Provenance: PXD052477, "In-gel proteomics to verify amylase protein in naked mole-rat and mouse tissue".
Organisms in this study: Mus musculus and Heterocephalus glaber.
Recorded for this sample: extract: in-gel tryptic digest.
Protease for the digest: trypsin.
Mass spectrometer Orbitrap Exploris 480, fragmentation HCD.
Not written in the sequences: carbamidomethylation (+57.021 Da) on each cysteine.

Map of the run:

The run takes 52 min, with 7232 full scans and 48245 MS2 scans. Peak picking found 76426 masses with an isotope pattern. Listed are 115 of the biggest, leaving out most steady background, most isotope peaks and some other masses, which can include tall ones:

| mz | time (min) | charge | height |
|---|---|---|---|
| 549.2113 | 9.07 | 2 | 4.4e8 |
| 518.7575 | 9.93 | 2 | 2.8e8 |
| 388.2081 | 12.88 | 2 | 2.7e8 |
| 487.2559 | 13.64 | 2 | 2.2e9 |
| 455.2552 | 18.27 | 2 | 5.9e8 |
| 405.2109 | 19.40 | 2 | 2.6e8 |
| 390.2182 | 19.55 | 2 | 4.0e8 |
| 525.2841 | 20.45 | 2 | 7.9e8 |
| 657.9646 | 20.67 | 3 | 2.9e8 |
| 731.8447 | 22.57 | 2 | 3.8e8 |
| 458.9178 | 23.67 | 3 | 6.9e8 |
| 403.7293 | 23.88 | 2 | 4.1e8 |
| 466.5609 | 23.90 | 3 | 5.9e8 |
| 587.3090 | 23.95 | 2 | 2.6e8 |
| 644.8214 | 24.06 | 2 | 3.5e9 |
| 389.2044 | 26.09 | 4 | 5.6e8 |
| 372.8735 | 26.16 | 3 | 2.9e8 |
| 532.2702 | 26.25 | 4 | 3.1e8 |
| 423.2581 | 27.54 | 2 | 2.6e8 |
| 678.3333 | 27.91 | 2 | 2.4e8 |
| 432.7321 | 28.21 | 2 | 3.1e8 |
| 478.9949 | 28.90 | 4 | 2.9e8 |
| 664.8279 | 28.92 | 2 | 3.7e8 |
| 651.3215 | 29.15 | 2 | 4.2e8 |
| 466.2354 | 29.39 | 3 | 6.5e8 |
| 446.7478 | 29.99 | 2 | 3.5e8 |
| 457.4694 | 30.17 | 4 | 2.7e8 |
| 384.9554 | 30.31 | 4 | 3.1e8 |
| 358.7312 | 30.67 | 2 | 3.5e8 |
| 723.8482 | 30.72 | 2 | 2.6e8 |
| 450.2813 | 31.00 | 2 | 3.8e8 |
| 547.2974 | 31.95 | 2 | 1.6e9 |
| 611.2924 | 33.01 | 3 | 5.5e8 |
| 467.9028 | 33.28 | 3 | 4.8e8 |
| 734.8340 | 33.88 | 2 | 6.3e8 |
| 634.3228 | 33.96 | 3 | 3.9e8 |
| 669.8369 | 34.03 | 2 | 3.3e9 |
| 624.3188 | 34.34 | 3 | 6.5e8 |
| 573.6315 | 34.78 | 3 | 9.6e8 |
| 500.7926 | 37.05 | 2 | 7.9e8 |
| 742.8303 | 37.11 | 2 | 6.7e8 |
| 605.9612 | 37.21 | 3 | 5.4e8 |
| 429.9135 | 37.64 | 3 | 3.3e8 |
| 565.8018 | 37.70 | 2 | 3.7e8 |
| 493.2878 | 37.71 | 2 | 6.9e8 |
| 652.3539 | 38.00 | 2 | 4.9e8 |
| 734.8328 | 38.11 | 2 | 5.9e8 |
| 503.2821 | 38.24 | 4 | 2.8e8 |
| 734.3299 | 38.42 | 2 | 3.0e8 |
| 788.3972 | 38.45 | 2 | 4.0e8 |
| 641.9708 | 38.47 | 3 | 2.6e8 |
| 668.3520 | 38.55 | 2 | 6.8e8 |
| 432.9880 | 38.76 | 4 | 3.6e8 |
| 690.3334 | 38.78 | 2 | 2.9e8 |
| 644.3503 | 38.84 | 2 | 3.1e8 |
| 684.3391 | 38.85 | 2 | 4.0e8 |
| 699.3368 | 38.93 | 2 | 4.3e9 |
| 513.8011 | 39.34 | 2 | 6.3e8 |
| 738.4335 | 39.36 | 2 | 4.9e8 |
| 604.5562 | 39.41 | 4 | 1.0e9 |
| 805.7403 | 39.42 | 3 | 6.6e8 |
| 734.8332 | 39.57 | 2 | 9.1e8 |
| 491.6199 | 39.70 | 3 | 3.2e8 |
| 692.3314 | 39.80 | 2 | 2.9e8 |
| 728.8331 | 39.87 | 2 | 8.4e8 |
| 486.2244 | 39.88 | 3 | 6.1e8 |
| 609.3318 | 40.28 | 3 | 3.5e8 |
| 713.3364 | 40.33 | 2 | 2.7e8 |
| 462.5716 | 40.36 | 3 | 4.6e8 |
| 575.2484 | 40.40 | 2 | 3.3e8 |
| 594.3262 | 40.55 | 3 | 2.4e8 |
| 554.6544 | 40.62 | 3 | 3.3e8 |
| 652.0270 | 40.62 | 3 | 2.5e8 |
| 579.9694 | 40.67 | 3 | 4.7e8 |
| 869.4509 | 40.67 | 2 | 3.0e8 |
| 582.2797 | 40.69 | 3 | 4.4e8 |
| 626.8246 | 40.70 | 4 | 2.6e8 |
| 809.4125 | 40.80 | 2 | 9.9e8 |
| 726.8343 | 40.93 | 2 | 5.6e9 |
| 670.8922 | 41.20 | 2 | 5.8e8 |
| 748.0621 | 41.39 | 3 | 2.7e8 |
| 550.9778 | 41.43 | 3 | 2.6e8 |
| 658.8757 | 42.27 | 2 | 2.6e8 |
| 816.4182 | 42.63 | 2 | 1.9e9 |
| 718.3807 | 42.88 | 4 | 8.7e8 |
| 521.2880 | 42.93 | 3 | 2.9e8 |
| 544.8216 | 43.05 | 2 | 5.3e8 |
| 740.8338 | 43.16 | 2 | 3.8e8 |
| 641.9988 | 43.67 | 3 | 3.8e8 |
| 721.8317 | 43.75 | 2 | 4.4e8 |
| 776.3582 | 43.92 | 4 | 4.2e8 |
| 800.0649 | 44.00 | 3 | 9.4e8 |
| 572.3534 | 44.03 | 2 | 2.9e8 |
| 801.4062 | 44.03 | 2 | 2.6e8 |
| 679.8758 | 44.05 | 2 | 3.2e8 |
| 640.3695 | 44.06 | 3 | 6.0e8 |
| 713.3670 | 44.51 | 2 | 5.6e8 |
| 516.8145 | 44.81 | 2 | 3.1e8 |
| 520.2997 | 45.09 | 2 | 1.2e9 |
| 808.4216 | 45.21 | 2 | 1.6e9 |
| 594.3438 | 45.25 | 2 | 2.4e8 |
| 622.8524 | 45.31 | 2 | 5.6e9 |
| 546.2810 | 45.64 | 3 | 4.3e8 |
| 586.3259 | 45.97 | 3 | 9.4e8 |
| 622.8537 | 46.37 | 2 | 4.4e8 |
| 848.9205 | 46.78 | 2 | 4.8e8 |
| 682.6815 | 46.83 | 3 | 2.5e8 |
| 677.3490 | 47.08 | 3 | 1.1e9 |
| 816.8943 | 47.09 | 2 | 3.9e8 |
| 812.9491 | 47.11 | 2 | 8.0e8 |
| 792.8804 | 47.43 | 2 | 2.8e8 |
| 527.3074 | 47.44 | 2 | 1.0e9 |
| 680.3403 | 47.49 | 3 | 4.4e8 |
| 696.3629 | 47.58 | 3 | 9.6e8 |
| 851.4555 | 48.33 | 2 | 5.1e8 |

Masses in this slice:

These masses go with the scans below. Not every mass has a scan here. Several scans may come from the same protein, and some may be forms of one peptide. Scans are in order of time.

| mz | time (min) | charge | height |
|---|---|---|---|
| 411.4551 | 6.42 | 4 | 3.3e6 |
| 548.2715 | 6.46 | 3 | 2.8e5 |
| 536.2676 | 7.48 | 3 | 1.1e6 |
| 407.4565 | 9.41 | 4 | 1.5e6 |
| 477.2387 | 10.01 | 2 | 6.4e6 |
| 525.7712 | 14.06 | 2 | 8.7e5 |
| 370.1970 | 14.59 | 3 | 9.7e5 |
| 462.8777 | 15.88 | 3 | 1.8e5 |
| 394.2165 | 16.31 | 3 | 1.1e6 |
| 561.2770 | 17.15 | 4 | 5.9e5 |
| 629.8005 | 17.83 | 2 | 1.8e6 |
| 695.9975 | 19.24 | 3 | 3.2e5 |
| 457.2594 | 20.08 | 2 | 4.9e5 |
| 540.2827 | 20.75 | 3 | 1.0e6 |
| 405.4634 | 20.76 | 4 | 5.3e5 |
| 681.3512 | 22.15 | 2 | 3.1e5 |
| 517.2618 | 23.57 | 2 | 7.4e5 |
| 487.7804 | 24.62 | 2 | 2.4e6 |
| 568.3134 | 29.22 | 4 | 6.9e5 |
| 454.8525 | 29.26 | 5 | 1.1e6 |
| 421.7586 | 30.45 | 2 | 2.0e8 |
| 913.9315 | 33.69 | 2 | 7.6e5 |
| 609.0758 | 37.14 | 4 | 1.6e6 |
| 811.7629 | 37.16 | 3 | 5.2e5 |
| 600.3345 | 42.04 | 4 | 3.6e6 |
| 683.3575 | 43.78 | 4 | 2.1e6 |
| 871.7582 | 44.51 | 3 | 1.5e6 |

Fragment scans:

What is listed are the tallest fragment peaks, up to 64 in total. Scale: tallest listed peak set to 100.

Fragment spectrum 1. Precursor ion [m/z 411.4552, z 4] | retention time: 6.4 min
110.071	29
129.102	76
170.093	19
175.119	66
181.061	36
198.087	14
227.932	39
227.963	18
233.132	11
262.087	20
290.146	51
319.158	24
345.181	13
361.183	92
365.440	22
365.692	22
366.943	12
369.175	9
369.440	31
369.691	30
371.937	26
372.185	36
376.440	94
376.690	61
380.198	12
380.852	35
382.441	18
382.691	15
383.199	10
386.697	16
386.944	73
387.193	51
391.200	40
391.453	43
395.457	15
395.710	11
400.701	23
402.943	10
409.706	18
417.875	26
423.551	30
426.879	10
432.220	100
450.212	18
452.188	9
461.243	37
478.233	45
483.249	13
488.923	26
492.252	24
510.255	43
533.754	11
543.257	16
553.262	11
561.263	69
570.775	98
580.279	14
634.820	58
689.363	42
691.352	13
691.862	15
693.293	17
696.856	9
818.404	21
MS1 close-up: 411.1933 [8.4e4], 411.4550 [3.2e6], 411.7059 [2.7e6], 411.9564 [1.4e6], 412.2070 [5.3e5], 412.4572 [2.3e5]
Peptide call: NM[+15.9949]LKGQHEKEAADR [very high]
Protein: PC4 and SFRS1-interacting protein (Psip1, A0AAX6QR25, Heterocephalus glaber)
Fragment assignments: 110.07 -> H immonium, 175.12 -> y1, 198.09 -> b2-CH4SO, 262.09 -> b2, 290.15 -> y2, 319.16 -> y8+++, 345.18 -> y6++, 361.18 -> y3, 380.85 -> y10+++, 395.46 -> p-CH4SO++++, 395.71 -> p-CH4SO++++ isotope, 400.70 -> y7-H2O++, 409.71 -> y7++, 423.55 -> y11+++, 432.22 -> y4, 452.19 -> GQHE internal, 461.24 -> y12+++, 478.23 -> y8++, 510.26 -> y13+++, 533.75 -> y9-NH3++, 543.26 -> b5-NH3, 561.26 -> y5, 570.78 -> y10++, 634.82 -> y11++, 689.36 -> y6, 818.40 -> y7

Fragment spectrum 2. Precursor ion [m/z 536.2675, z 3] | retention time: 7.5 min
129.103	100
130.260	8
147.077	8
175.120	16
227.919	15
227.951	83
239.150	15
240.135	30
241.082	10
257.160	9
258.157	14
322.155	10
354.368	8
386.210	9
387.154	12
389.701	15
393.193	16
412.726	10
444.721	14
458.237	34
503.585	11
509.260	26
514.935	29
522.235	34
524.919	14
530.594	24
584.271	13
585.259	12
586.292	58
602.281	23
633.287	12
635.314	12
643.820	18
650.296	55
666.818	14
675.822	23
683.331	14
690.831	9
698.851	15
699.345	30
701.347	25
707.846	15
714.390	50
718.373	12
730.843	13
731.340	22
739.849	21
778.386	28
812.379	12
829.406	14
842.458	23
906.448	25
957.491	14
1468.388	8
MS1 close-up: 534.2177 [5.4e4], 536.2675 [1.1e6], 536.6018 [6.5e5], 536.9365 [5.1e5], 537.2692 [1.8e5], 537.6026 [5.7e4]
Peptide call: KQEESVQKQEAM[+15.9949]R [very high]
Protein: ATPase family AAA domain-containing protein 3A (GW7_21674, G5ATP4, Heterocephalus glaber)
Fragment assignments: 175.12 -> y1, 239.15 -> b2-H2O, 240.14 -> b2-NH3, 257.16 -> b2, 258.16 -> y2-CH4SO, 322.16 -> y2, 386.21 -> b3, 387.15 -> QEE internal, 389.70 -> y6++, 393.19 -> y3, 444.72 -> y7-H2O++, 458.24 -> y4-CH4SO, 514.94 -> p-CH4SO+++, 522.24 -> y4, 530.59 -> p-NH3+++, 584.27 -> b5-H2O, 585.26 -> b5-NH3, 586.29 -> y5-CH4SO, 602.28 -> b5, 643.82 -> y11-CH4SO++, 650.30 -> y5, 666.82 -> y11-H2O++, 675.82 -> y11++, 683.33 -> b6-H2O, 701.35 -> b6, 707.85 -> b12-H2O++, 714.39 -> y6-CH4SO, 730.84 -> y12-H2O++, 731.34 -> y12-NH3++, 739.85 -> y12++, 778.39 -> y6, 812.38 -> b7-NH3, 829.41 -> b7, 906.45 -> y7, 957.49 -> b8

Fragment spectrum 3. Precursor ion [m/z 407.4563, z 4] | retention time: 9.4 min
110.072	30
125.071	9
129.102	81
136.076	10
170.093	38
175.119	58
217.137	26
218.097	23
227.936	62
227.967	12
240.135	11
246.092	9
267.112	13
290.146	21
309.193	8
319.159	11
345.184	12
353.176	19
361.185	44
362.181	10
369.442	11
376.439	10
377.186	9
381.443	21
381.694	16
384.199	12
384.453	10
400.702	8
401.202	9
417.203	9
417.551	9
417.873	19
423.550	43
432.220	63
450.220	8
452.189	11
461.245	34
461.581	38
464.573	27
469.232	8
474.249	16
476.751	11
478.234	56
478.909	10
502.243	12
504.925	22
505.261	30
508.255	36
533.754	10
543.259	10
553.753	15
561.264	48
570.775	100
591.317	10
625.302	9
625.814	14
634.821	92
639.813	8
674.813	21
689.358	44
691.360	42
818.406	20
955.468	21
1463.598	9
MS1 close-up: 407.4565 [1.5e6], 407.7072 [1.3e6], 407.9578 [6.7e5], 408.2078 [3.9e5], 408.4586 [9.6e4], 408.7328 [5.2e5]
Against scan 1, this peptide measures about 16.00 Da lighter. The peaks in common include that scan's y6++, y7, y8++, y8+++, y10++, y11++, y11+++ and y12+++. Moved by the same mass, divided by the ion's charge: scan 1's b2 to 246.09, y13+++ to 504.93.
Peptide call: NMLKGQHEKEAADR [very high]
Protein: PC4 and SFRS1-interacting protein (Psip1, A0AAX6QR25, Heterocephalus glaber)
Fragment assignments: 110.07 -> H immonium, 175.12 -> y1, 218.10 -> a2, 246.09 -> b2, 290.15 -> y2, 319.16 -> y8+++, 345.18 -> y6++, 361.19 -> y3, 400.70 -> y7-H2O++, 423.55 -> y11+++, 432.22 -> y4, 452.19 -> GQHE internal, 461.25 -> y12+++, 461.58 -> y12+++ isotope, 469.23 -> y8-H2O++, 478.23 -> y8++, 504.93 -> y13+++, 505.26 -> y13+++ isotope, 533.75 -> y9-NH3++, 543.26 -> y5-H2O, 561.26 -> y5, 570.78 -> y10++, 625.30 -> b11-NH3++, 625.81 -> y11-H2O++, 634.82 -> y11++, 689.36 -> y6, 691.36 -> y12++, 818.41 -> y7, 955.47 -> y8

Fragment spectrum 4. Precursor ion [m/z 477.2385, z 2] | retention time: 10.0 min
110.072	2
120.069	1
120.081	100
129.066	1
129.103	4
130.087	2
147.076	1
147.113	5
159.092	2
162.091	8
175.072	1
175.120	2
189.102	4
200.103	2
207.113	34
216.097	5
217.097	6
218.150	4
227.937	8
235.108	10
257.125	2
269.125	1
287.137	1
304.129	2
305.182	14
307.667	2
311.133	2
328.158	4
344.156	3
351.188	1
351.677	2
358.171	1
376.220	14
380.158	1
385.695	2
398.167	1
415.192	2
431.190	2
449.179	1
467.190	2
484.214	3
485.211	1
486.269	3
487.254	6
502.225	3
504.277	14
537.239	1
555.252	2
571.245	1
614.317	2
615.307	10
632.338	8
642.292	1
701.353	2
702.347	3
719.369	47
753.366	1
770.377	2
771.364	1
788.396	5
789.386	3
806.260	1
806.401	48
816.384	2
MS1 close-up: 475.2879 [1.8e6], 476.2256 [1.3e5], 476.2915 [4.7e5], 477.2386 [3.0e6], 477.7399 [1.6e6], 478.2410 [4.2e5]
Peptide call: FSSQQASAK [very high]
Protein: PC4 and SFRS1-interacting protein (Psip1, A0AAX6QR25, Heterocephalus glaber)
Fragment assignments: 120.08 -> F immonium, 129.10 -> y1-H2O, 130.09 -> y1-NH3, 147.08 -> SS-CO internal, 147.11 -> y1, 175.07 -> SS internal, 200.10 -> QA internal, 207.11 -> a2, 216.10 -> SQ internal, 217.10 -> b2-H2O, 218.15 -> y2, 235.11 -> b2, 257.13 -> QQ internal, 269.13 -> QAS-H2O internal, 287.14 -> QAS internal, 304.13 -> b3-H2O, 305.18 -> y3, 307.67 -> y6-H2O++, 344.16 -> SQQ internal, 351.68 -> y7-NH3++, 358.17 -> QASA internal, 376.22 -> y4, 415.19 -> SQQA internal, 431.19 -> SSQQ internal, 486.27 -> y5-H2O, 487.25 -> y5-NH3, 504.28 -> y5, 615.31 -> y6-NH3, 632.34 -> y6, 701.35 -> y7-H2O, 702.35 -> y7-NH3, 719.37 -> y7, 788.40 -> y8-H2O, 806.40 -> y8

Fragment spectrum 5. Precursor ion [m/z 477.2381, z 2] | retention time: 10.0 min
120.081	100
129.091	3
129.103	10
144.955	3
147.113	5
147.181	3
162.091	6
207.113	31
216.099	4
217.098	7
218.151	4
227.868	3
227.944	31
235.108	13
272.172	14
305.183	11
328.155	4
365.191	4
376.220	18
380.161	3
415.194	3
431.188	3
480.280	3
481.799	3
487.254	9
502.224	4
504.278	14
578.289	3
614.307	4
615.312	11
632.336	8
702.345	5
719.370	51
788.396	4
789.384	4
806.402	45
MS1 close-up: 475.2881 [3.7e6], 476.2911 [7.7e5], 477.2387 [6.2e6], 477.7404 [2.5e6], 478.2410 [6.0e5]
The same precursor as scan 4 and at about the same time. Recurring here: that scan's y1, y2, y3, y4, y5, y6, y7 and y8.
Peptide call: FSSQQASAK [very high]
Protein: PC4 and SFRS1-interacting protein (Psip1, A0AAX6QR25, Heterocephalus glaber)
Fragment assignments: 120.08 -> F immonium, 129.10 -> y1-H2O, 147.11 -> y1, 207.11 -> a2, 216.10 -> SQ internal, 217.10 -> b2-H2O, 218.15 -> y2, 235.11 -> b2, 305.18 -> y3, 376.22 -> y4, 415.19 -> SQQA internal, 431.19 -> SSQQ internal, 487.25 -> y5-NH3, 504.28 -> y5, 615.31 -> y6-NH3, 632.34 -> y6, 702.35 -> y7-NH3, 719.37 -> y7, 788.40 -> y8-H2O, 806.40 -> y8

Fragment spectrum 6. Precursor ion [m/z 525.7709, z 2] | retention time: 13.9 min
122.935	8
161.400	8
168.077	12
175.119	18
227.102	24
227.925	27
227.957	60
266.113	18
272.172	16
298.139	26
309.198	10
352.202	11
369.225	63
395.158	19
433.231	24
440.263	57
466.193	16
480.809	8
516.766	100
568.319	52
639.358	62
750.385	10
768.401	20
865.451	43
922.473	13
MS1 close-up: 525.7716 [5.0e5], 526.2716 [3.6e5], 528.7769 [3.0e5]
Peptide call: QGPEAQAPPR [very high]
Protein: Protein Shroom2 isoform X1 (Shroom2, A0AAX6RZ20, Heterocephalus glaber)
Fragment assignments: 168.08 -> b2-H2O, 175.12 -> y1, 227.10 -> PE internal, 266.11 -> b3-NH3, 272.17 -> y2, 298.14 -> PEA internal, 352.20 -> y3-NH3, 369.23 -> y3, 395.16 -> b4-NH3, 433.23 -> y8++, 440.26 -> y4, 466.19 -> b5-NH3, 516.77 -> p-H2O++, 568.32 -> y5, 639.36 -> y6, 750.39 -> y7-H2O, 768.40 -> y7, 865.45 -> y8, 922.47 -> y9

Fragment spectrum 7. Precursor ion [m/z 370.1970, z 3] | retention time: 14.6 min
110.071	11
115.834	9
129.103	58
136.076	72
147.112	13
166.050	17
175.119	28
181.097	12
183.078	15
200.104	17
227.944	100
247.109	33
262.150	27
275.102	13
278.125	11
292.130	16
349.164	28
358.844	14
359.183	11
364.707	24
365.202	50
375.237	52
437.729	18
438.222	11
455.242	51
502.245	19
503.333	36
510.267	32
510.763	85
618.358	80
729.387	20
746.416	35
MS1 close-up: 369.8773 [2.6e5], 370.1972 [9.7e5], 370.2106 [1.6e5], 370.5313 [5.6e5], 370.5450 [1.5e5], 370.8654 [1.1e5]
Peptide call: AQYQDKLSR [very high]
Protein: ATPase family AAA domain-containing protein 3A (GW7_21674, G5ATP4, Heterocephalus glaber)
Fragment assignments: 136.08 -> Y immonium, 175.12 -> y1, 183.08 -> b2-NH3, 200.10 -> b2, 262.15 -> y2, 292.13 -> QY internal, 364.71 -> y6-H2O++, 365.20 -> y6-NH3++, 375.24 -> y3, 455.24 -> y7++, 503.33 -> y4, 510.27 -> y8-H2O++, 510.76 -> y8-NH3++, 618.36 -> y5, 729.39 -> y6-NH3, 746.42 -> y6

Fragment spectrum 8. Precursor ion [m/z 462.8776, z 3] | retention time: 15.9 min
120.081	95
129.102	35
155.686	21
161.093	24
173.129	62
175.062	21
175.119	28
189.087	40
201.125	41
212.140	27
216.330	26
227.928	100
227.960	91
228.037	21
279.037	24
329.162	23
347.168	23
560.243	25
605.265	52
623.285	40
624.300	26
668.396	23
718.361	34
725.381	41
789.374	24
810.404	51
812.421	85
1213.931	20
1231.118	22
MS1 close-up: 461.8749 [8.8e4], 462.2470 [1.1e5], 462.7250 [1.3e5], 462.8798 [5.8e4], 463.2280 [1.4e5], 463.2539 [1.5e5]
Peptide call: no reliable match

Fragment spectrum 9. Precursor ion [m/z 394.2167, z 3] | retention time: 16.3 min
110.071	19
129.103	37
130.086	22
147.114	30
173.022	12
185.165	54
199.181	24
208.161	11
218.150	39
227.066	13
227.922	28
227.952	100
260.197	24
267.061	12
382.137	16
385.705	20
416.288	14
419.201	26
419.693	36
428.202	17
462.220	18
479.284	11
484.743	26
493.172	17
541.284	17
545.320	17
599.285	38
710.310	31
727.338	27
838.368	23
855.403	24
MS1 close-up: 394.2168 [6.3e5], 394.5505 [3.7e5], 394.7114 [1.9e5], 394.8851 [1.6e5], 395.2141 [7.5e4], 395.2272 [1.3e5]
Peptide call: VLIQQHEDAK [very high]
Protein: Protein Shroom2 isoform X1 (Shroom2, A0AAX6RZ20, Heterocephalus glaber)
Fragment assignments: 110.07 -> H immonium, 129.10 -> y1-H2O, 130.09 -> y1-NH3, 147.11 -> y1, 185.17 -> a2, 218.15 -> y2, 382.14 -> HED internal, 419.20 -> y7-H2O++, 419.69 -> y7-NH3++, 428.20 -> y7++, 462.22 -> y4, 484.74 -> y8++, 541.28 -> y9++, 599.29 -> y5, 710.31 -> y6-NH3, 727.34 -> y6, 838.37 -> y7-NH3, 855.40 -> y7

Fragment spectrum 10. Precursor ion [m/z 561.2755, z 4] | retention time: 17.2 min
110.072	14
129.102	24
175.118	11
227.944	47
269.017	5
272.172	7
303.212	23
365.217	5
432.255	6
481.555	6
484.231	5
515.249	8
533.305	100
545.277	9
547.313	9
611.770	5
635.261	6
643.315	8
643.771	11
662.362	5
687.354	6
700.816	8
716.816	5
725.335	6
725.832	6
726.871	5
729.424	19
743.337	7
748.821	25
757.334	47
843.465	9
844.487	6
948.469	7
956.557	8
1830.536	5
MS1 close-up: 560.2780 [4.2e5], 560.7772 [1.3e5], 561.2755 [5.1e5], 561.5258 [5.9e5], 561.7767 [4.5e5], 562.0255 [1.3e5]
Peptide call: KQEEQM[+15.9949]ETEHINPVTEKR [very high]
Protein: PC4 and SFRS1-interacting protein (Psip1, A0AAX6QR25, Heterocephalus glaber)
Fragment assignments: 110.07 -> H immonium, 175.12 -> y1, 303.21 -> y2, 365.22 -> y6++, 432.26 -> y3, 515.25 -> b4, 533.31 -> y4, 545.28 -> p-CH4SO++++, 547.31 -> y9++, 635.26 -> b10-NH3++, 643.32 -> b5, 643.77 -> b10++, 662.36 -> y11++, 726.87 -> y12++, 729.42 -> y6, 748.82 -> b12-NH3++, 757.33 -> b12++, 843.47 -> y7, 956.56 -> y8

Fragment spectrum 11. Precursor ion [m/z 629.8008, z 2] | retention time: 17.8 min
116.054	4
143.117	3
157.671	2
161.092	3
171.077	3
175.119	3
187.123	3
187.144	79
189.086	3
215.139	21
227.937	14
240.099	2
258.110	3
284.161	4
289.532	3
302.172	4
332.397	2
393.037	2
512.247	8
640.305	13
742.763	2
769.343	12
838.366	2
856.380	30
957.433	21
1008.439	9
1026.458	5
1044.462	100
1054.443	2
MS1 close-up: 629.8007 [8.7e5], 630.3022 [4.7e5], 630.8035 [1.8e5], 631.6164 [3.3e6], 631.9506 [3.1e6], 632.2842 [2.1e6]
Peptide call: TLSTSEQSYSR [very high]
Protein: Protein Shroom2 isoform X1 (Shroom2, A0AAX6RZ20, Heterocephalus glaber)
Fragment assignments: 161.09 -> ST-CO internal, 171.08 -> ST-H2O internal, 175.12 -> y1, 187.14 -> a2, 189.09 -> ST internal, 215.14 -> b2, 240.10 -> EQ-H2O internal, 258.11 -> EQ internal, 284.16 -> b3-H2O, 302.17 -> b3, 512.25 -> y4, 640.31 -> y5, 769.34 -> y6, 838.37 -> y7-H2O, 856.38 -> y7, 957.43 -> y8, 1026.46 -> y9-H2O, 1044.46 -> y9

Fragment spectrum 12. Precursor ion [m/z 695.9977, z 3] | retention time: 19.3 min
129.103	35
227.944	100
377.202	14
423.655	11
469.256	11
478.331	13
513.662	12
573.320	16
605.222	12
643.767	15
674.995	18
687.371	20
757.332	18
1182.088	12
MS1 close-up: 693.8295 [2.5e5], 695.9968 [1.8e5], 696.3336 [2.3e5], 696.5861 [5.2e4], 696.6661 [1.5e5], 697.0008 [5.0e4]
Against scan 10, this peptide measures about 156.10 Da lighter. The peaks in common include scan 10's b10++ and b12++. Shifted by that mass, divided by the ion's charge: that scan's y4 to 377.20 (y3 here), y6 to 573.32 (y5 here), y7 to 687.37 (y6 here), y9++ to 469.26 (y8++ here).
Peptide call: KQEEQM[+15.9949]ETEHINPVTEK [high]
Protein: PC4 and SFRS1-interacting protein (Psip1, A0AAX6QR25, Heterocephalus glaber)
Fragment assignments: 129.10 -> y1-H2O, 377.20 -> y3, 469.26 -> y8++, 573.32 -> y5, 643.77 -> b10++, 687.37 -> y6, 757.33 -> b12++

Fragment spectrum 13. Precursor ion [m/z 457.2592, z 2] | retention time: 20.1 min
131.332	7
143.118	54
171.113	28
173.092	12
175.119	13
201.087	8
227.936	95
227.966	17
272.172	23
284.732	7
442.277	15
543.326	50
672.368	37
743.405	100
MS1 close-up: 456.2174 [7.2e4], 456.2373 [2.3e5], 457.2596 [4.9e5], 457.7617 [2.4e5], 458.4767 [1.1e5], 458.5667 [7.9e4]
Peptide call: AVAETAVPR [very high]
Protein: NCK-interacting protein with SH3 domain (GW7_18602, G5AVL4, Heterocephalus glaber)
Fragment assignments: 143.12 -> a2, 171.11 -> b2, 173.09 -> TA internal, 175.12 -> y1, 201.09 -> AE internal, 272.17 -> y2, 442.28 -> y4, 543.33 -> y5, 672.37 -> y6, 743.41 -> y7

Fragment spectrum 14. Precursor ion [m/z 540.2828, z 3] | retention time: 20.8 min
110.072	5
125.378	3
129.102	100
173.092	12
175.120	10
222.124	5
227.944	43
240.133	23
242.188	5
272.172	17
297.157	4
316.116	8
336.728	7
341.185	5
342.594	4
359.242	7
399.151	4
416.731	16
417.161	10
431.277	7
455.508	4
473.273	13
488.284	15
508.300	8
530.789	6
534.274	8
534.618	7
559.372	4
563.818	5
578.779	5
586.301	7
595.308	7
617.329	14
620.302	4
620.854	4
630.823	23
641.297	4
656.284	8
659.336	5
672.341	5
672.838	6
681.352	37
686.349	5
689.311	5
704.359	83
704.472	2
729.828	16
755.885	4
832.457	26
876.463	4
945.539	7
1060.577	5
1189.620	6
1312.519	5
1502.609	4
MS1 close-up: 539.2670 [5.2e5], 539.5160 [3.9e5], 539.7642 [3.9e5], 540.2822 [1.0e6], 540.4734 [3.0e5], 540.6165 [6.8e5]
Peptide call: EKTAEDLKSEELAR [very high]
Protein: Protein Shroom2 isoform X1 (Shroom2, A0AAX6RZ20, Heterocephalus glaber)
Fragment assignments: 173.09 -> TA internal, 175.12 -> y1, 240.13 -> b2-H2O, 242.19 -> LK internal, 316.12 -> AED internal, 341.19 -> b3-H2O, 359.24 -> y3, 416.73 -> y7++, 417.16 -> TAED internal, 473.27 -> y8++, 488.28 -> y4, 530.79 -> y9++, 534.27 -> p-H2O+++, 586.30 -> y10-H2O++, 595.31 -> y10++, 617.33 -> y5, 630.82 -> y11++, 672.34 -> y12-H2O++, 672.84 -> y12-NH3++, 681.35 -> y12++, 686.35 -> y6-H2O, 704.36 -> y6, 832.46 -> y7, 945.54 -> y8, 1060.58 -> y9, 1189.62 -> y10

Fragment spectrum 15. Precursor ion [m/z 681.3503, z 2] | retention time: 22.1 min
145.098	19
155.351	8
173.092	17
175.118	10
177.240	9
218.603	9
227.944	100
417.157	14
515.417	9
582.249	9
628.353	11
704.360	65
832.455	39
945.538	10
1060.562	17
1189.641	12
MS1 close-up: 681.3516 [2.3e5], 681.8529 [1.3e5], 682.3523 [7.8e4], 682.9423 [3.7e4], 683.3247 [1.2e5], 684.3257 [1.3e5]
Compared with scan 14, the neutral mass is about 257.14 Da lighter. The peaks in common include scan 14's y1, y6, y7, y8 and y9.
Peptide call: TAEDLKSEELAR [very high]
Protein: Protein Shroom2 isoform X1 (Shroom2, A0AAX6RZ20, Heterocephalus glaber)
Fragment assignments: 145.10 -> a2, 173.09 -> b2, 175.12 -> y1, 417.16 -> b4, 704.36 -> y6, 832.46 -> y7, 945.54 -> y8, 1060.56 -> y9

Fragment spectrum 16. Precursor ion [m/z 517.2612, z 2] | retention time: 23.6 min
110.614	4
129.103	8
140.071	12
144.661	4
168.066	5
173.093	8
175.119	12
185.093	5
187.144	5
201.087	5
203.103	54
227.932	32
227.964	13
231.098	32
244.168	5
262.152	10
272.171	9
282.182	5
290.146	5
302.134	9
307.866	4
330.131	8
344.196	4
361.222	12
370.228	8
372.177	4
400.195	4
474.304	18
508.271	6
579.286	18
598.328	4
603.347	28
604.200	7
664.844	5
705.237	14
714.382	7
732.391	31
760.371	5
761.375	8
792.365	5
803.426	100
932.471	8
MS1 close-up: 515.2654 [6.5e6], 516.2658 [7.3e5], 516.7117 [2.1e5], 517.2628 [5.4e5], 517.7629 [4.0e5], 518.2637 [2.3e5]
Peptide call: TEAEELVSR [very high]
Protein: Calcium uptake protein 3, mitochondrial isoform X1 (Micu3, A0AAX6PJL7, Heterocephalus glaber)
Fragment assignments: 173.09 -> EA-CO internal, 175.12 -> y1, 201.09 -> EA internal, 203.10 -> a2, 231.10 -> b2, 262.15 -> y2, 302.13 -> b3, 330.13 -> EAE internal, 344.20 -> y3-NH3, 361.22 -> y3, 372.18 -> EEL internal, 474.30 -> y4, 603.35 -> y5, 714.38 -> y6-H2O, 732.39 -> y6, 803.43 -> y7, 932.47 -> y8

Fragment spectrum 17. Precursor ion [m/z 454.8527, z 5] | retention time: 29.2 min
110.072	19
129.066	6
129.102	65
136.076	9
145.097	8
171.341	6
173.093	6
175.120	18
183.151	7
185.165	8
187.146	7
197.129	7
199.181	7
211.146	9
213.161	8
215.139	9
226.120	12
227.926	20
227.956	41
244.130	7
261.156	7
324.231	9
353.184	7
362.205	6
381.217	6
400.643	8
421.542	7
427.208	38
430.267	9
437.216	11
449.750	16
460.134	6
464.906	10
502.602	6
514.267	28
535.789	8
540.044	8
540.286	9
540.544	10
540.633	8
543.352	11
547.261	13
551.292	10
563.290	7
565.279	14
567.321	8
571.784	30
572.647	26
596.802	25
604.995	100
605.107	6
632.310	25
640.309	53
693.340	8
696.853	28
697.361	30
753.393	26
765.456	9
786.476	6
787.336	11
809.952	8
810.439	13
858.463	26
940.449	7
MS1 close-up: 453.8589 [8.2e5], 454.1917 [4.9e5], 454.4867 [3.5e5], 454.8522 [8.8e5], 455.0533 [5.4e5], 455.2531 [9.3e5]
Peptide call: LTDKPPLLIHDEHSTRIER [very high]
Protein: Protein Shroom2 isoform X1 (Shroom2, A0AAX6RZ20, Heterocephalus glaber)
Fragment assignments: 110.07 -> H immonium, 175.12 -> y1, 183.15 -> PL-CO internal, 187.15 -> a2, 197.13 -> b2-H2O, 211.15 -> PL internal, 215.14 -> b2, 244.13 -> DK internal, 324.23 -> PLL internal, 381.22 -> y6++, 427.21 -> y10+++, 449.75 -> y7++, 464.91 -> y11+++, 502.60 -> y12+++, 514.27 -> y8++, 540.29 -> y13+++, 571.78 -> y9++, 572.65 -> y14+++, 605.00 -> y15+++, 640.31 -> y10++, 696.85 -> y11++, 697.36 -> y11++ isotope, 753.39 -> y12++, 765.46 -> b7, 809.95 -> y13++, 858.46 -> y14++

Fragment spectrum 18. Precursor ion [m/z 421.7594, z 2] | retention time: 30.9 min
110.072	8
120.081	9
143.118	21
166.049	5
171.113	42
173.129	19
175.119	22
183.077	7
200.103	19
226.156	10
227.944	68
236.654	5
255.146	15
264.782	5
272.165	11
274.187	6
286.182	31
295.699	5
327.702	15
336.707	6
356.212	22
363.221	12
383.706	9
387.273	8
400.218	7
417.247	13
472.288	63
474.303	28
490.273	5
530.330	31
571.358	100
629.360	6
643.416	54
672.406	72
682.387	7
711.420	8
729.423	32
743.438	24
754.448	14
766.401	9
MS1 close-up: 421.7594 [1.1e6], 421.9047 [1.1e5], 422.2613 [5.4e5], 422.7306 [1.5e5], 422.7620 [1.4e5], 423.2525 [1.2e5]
Peptide call: LGTPSLVR [very high]
Protein: ATPase family AAA domain-containing protein 3A (GW7_21674, G5ATP4, Heterocephalus glaber)
Fragment assignments: 143.12 -> a2, 171.11 -> b2, 175.12 -> y1, 274.19 -> y2, 286.18 -> y5++, 327.70 -> y6-H2O++, 336.71 -> y6++, 356.21 -> y7-H2O++, 387.27 -> y3, 474.30 -> y4, 571.36 -> y5, 672.41 -> y6, 711.42 -> y7-H2O, 729.42 -> y7

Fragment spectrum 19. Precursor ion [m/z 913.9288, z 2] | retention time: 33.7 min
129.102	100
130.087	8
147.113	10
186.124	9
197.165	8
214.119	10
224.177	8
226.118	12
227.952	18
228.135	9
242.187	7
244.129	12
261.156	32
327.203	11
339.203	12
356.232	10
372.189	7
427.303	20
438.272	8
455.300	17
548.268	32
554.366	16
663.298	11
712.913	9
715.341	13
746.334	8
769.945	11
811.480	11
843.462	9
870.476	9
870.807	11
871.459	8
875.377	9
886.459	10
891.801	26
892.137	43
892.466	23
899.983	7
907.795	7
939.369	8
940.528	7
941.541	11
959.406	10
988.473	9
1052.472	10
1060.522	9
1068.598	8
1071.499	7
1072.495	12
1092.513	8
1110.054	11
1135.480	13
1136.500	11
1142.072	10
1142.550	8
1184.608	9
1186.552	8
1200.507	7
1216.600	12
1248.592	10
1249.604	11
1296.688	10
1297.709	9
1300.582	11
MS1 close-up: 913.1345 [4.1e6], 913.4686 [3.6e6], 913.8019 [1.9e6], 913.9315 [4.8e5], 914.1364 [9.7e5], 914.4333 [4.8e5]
Peptide call: VENALNNLEDSPSPGDR [high]
Protein: Protein Shroom2 isoform X1 (Shroom2, A0AAX6RZ20, Heterocephalus glaber)
Fragment assignments: 715.34 -> y7, 959.41 -> y9, 1072.50 -> y10, 1300.58 -> y12

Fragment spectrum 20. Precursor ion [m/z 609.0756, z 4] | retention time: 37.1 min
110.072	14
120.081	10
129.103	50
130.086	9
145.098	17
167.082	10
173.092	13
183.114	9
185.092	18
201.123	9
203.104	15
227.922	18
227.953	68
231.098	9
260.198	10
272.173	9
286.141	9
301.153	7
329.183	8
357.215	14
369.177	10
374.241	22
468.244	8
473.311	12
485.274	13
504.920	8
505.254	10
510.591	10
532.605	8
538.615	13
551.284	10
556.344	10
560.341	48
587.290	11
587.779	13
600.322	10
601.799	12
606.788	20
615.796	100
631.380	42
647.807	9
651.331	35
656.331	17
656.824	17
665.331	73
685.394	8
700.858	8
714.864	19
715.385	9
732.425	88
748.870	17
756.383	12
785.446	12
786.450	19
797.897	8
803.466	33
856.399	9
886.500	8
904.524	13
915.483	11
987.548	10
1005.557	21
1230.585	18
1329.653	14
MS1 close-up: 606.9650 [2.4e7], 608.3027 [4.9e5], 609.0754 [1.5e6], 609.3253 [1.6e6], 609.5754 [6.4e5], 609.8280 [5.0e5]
Peptide call: KAEKVETEEEGVVTTATASVNLK [very high]
Protein: PC4 and SFRS1-interacting protein (Psip1, A0AAX6QR25, Heterocephalus glaber)
Fragment assignments: 129.10 -> y1-H2O, 130.09 -> y1-NH3, 145.10 -> TA-CO internal, 173.09 -> TA internal, 183.11 -> b2-NH3, 185.09 -> TT-H2O internal, 201.12 -> VT internal, 203.10 -> TT internal, 231.10 -> ET internal, 260.20 -> y2, 286.14 -> EGV internal, 301.15 -> SVN internal, 329.18 -> b3, 357.22 -> y3-NH3, 374.24 -> y3, 473.31 -> y4, 510.59 -> b14+++, 556.34 -> b5, 560.34 -> y5, 587.29 -> b10++, 606.79 -> b11-H2O++, 615.80 -> b11++, 631.38 -> y6, 656.33 -> b12-H2O++, 656.82 -> b12-NH3++, 665.33 -> b12++, 685.39 -> b6, 714.86 -> b13++, 732.43 -> y7, 756.38 -> b14-H2O++, 785.45 -> y8-H2O, 786.45 -> b7, 803.47 -> y8, 886.50 -> y9-H2O, 904.52 -> y9, 915.48 -> b8, 987.55 -> y10-H2O, 1005.56 -> y10, 1230.59 -> b11, 1329.65 -> b12

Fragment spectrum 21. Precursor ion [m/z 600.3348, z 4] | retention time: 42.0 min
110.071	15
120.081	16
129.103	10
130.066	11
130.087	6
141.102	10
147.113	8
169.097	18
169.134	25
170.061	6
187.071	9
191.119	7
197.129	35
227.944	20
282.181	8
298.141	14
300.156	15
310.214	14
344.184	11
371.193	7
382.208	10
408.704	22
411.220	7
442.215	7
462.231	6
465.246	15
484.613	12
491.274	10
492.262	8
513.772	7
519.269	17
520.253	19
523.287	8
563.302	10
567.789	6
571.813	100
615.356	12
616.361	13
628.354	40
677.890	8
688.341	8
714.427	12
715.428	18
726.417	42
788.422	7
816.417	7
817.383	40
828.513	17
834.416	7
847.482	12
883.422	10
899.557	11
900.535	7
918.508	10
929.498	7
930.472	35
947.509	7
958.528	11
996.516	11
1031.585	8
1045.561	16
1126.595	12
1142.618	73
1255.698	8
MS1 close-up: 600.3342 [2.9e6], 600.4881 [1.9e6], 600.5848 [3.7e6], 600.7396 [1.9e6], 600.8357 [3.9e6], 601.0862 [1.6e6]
Peptide call: QSLAHPAELPVLPSGLERDQIK [high]
Protein: Protein Shroom2 isoform X1 (Shroom2, A0AAX6RZ20, Heterocephalus glaber)
Fragment assignments: 110.07 -> H immonium, 129.10 -> y1-H2O, 130.09 -> y1-NH3, 141.10 -> PA-CO internal, 147.11 -> y1, 169.10 -> PA internal, 169.13 -> PV-CO internal, 197.13 -> PV internal, 298.14 -> PAE internal, 300.16 -> GLE internal, 310.21 -> LPV internal, 344.18 -> b7-H2O++, 382.21 -> b4-H2O, 408.70 -> b8-H2O++, 465.25 -> b9-H2O++, 484.61 -> y13+++, 513.77 -> b10-H2O++, 519.27 -> b5-H2O, 520.25 -> b5-NH3, 523.29 -> y9++, 563.30 -> b11-H2O++, 571.81 -> y10++, 628.35 -> y11++, 677.89 -> y12++, 688.34 -> b7-NH3, 726.42 -> y13++, 788.42 -> y6, 817.38 -> b8-NH3, 834.42 -> b8, 847.48 -> y15++, 929.50 -> b9-H2O, 930.47 -> b9-NH3, 947.51 -> b9, 958.53 -> y8, 1045.56 -> y9, 1126.60 -> b21++, 1142.62 -> y10, 1255.70 -> y11

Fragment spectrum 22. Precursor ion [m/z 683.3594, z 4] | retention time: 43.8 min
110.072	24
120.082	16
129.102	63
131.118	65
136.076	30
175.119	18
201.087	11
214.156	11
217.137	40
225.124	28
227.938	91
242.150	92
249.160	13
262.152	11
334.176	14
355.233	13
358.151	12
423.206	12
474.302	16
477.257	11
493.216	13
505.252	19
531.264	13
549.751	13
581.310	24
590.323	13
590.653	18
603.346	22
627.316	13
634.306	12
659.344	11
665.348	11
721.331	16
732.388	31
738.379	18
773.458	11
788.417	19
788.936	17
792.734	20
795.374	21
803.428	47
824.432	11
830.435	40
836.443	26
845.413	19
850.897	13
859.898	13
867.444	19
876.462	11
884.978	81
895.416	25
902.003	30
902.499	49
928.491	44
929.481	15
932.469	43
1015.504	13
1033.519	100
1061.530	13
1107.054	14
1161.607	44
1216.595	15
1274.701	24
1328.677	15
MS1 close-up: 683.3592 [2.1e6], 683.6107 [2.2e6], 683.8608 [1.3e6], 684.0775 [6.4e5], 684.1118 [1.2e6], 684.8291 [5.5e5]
Against scan 16, the neutral mass is about 1696.90 Da heavier. The peaks in common include scan 16's y1, y2, y4, y5, y6, y7 and y8.
Peptide call: LQLYGYHSPPNSVLKTEAEELVSR [very high]
Protein: Calcium uptake protein 3, mitochondrial isoform X1 (Micu3, A0AAX6PJL7, Heterocephalus glaber)
Fragment assignments: 110.07 -> H immonium, 136.08 -> Y immonium, 175.12 -> y1, 201.09 -> EA internal, 214.16 -> a2, 225.12 -> b2-NH3, 242.15 -> b2, 262.15 -> y2, 334.18 -> LYG internal, 355.23 -> b3, 358.15 -> GYH internal, 474.30 -> y4, 581.31 -> y10++, 590.32 -> y16+++, 590.65 -> y16+++ isotope, 603.35 -> y5, 732.39 -> y6, 738.38 -> b6, 792.73 -> y21+++, 803.43 -> y7, 830.44 -> y22+++, 836.44 -> y15++, 876.46 -> y16-NH3++, 884.98 -> y16++, 928.49 -> y17++, 932.47 -> y8, 1015.50 -> y9-H2O, 1033.52 -> y9, 1107.05 -> y20++, 1161.61 -> y10, 1274.70 -> y11

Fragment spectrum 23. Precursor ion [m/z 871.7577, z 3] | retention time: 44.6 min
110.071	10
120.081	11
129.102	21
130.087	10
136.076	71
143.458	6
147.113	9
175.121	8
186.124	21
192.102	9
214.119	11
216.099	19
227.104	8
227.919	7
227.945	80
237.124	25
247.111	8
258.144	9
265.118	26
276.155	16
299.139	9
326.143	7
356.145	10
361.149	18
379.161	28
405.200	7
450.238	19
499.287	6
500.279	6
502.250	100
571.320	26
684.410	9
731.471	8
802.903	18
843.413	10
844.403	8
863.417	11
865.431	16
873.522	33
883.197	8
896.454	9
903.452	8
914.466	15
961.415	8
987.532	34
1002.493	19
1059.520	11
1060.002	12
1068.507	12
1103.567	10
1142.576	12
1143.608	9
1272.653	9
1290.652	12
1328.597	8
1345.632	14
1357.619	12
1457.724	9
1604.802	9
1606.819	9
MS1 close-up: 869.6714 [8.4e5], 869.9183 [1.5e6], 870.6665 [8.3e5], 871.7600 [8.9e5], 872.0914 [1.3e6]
Peptide call: YTNVENTSVFLENVHYSIPEEK at M+1 [moderate]; else YTNVEN[+0.9840]TSVFLENVHYSIPEEK [very low]
Either deamidation, or the instrument picked a heavier isotope.
Protein: Calcium uptake protein 3, mitochondrial isoform X1 (Micu3, A0AAX6PJL7, Heterocephalus glaber)
Fragment assignments for the first candidate: 110.07 -> H immonium, 120.08 -> F immonium, 129.10 -> y1-H2O, 130.09 -> y1-NH3, 136.08 -> Y immonium, 147.11 -> y1, 186.12 -> NV-CO internal, 214.12 -> NV internal, 216.10 -> TN internal, 227.10 -> PE internal, 237.12 -> a2, 247.11 -> b2-H2O, 258.14 -> y2-H2O, 265.12 -> b2, 276.16 -> y2, 356.15 -> PEE internal, 361.15 -> b3-H2O, 379.16 -> b3, 405.20 -> y3, 502.25 -> y4, 802.90 -> y13++, 865.43 -> y7, 1002.49 -> y8, 1059.52 -> y18-NH3++, 1457.72 -> y12, 1604.80 -> y13

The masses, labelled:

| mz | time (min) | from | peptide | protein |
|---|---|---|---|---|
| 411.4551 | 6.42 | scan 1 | NM[+15.9949]LKGQHEKEAADR | Psip1 |
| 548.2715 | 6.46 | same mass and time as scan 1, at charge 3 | NM[+15.9949]LKGQHEKEAADR | Psip1 |
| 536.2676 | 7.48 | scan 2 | KQEESVQKQEAM[+15.9949]R | ATPase family AAA domain-containing protein 3A (G5ATP4) |
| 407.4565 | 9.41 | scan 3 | NMLKGQHEKEAADR | Psip1 |
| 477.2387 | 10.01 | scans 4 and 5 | FSSQQASAK | Psip1 |
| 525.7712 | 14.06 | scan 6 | QGPEAQAPPR | Shroom2 |
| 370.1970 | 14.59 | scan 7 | AQYQDKLSR | ATPase family AAA domain-containing protein 3A (G5ATP4) |
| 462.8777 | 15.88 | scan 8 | not assigned | - |
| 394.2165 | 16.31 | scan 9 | VLIQQHEDAK | Shroom2 |
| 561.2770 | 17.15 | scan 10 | KQEEQM[+15.9949]ETEHINPVTEKR | Psip1 |
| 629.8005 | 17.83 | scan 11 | TLSTSEQSYSR | Shroom2 |
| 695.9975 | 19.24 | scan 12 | KQEEQM[+15.9949]ETEHINPVTEK | Psip1 |
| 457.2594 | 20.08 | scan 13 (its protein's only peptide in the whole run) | AVAETAVPR | NCK-interacting protein with SH3 domain (G5AVL4) (rests on one peptide) |
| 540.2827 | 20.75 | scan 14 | EKTAEDLKSEELAR | Shroom2 |
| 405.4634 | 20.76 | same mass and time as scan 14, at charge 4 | EKTAEDLKSEELAR | Shroom2 |
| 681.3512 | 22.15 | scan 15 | TAEDLKSEELAR | Shroom2 |
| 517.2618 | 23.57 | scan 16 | TEAEELVSR | Micu3 |
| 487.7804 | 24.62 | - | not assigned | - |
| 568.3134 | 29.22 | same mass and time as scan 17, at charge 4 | LTDKPPLLIHDEHSTRIER | Shroom2 |
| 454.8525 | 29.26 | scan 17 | LTDKPPLLIHDEHSTRIER | Shroom2 |
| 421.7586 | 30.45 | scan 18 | LGTPSLVR | ATPase family AAA domain-containing protein 3A (G5ATP4) |
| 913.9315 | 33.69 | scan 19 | VENALNNLEDSPSPGDR | Shroom2 |
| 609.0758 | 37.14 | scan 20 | KAEKVETEEEGVVTTATASVNLK | Psip1 |
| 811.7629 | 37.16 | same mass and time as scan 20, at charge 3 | KAEKVETEEEGVVTTATASVNLK | Psip1 |
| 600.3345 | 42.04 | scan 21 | QSLAHPAELPVLPSGLERDQIK | Shroom2 |
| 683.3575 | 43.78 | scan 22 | LQLYGYHSPPNSVLKTEAEELVSR | Micu3 |
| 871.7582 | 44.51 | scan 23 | YTNVENTSVFLENVHYSIPEEK at M+1 (uncertain) | Micu3 |

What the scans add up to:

- Scans 1, 3, 4, 5, 10, 12 and 20: 5 peptides of PC4 and SFRS1-interacting protein (Psip1, A0AAX6QR25, Heterocephalus glaber). These scans cover residues 92-100, 152-174, 300-313 and 316-333 of its 350 residues.
- Scans 2, 7 and 18: 3 peptides of ATPase family AAA domain-containing protein 3A (GW7_21674, G5ATP4, Heterocephalus glaber). These scans cover residues 130-138, 158-170 and 279-286 of its 806 residues.
- Scans 6, 9, 11, 14, 15, 17, 19 and 21: 8 peptides of Protein Shroom2 isoform X1 (Shroom2, A0AAX6RZ20, Heterocephalus glaber). These scans cover residues 1175-1193, 1221-1253, 1260-1269, 1302-1315, 1505-1521 and 1530-1539 of its 1612 residues.
- Scans 16, 22 and 23: 3 peptides of Calcium uptake protein 3, mitochondrial isoform X1 (Micu3, A0AAX6PJL7, Heterocephalus glaber). These scans cover residues 281-304 and 394-415 of its 526 residues.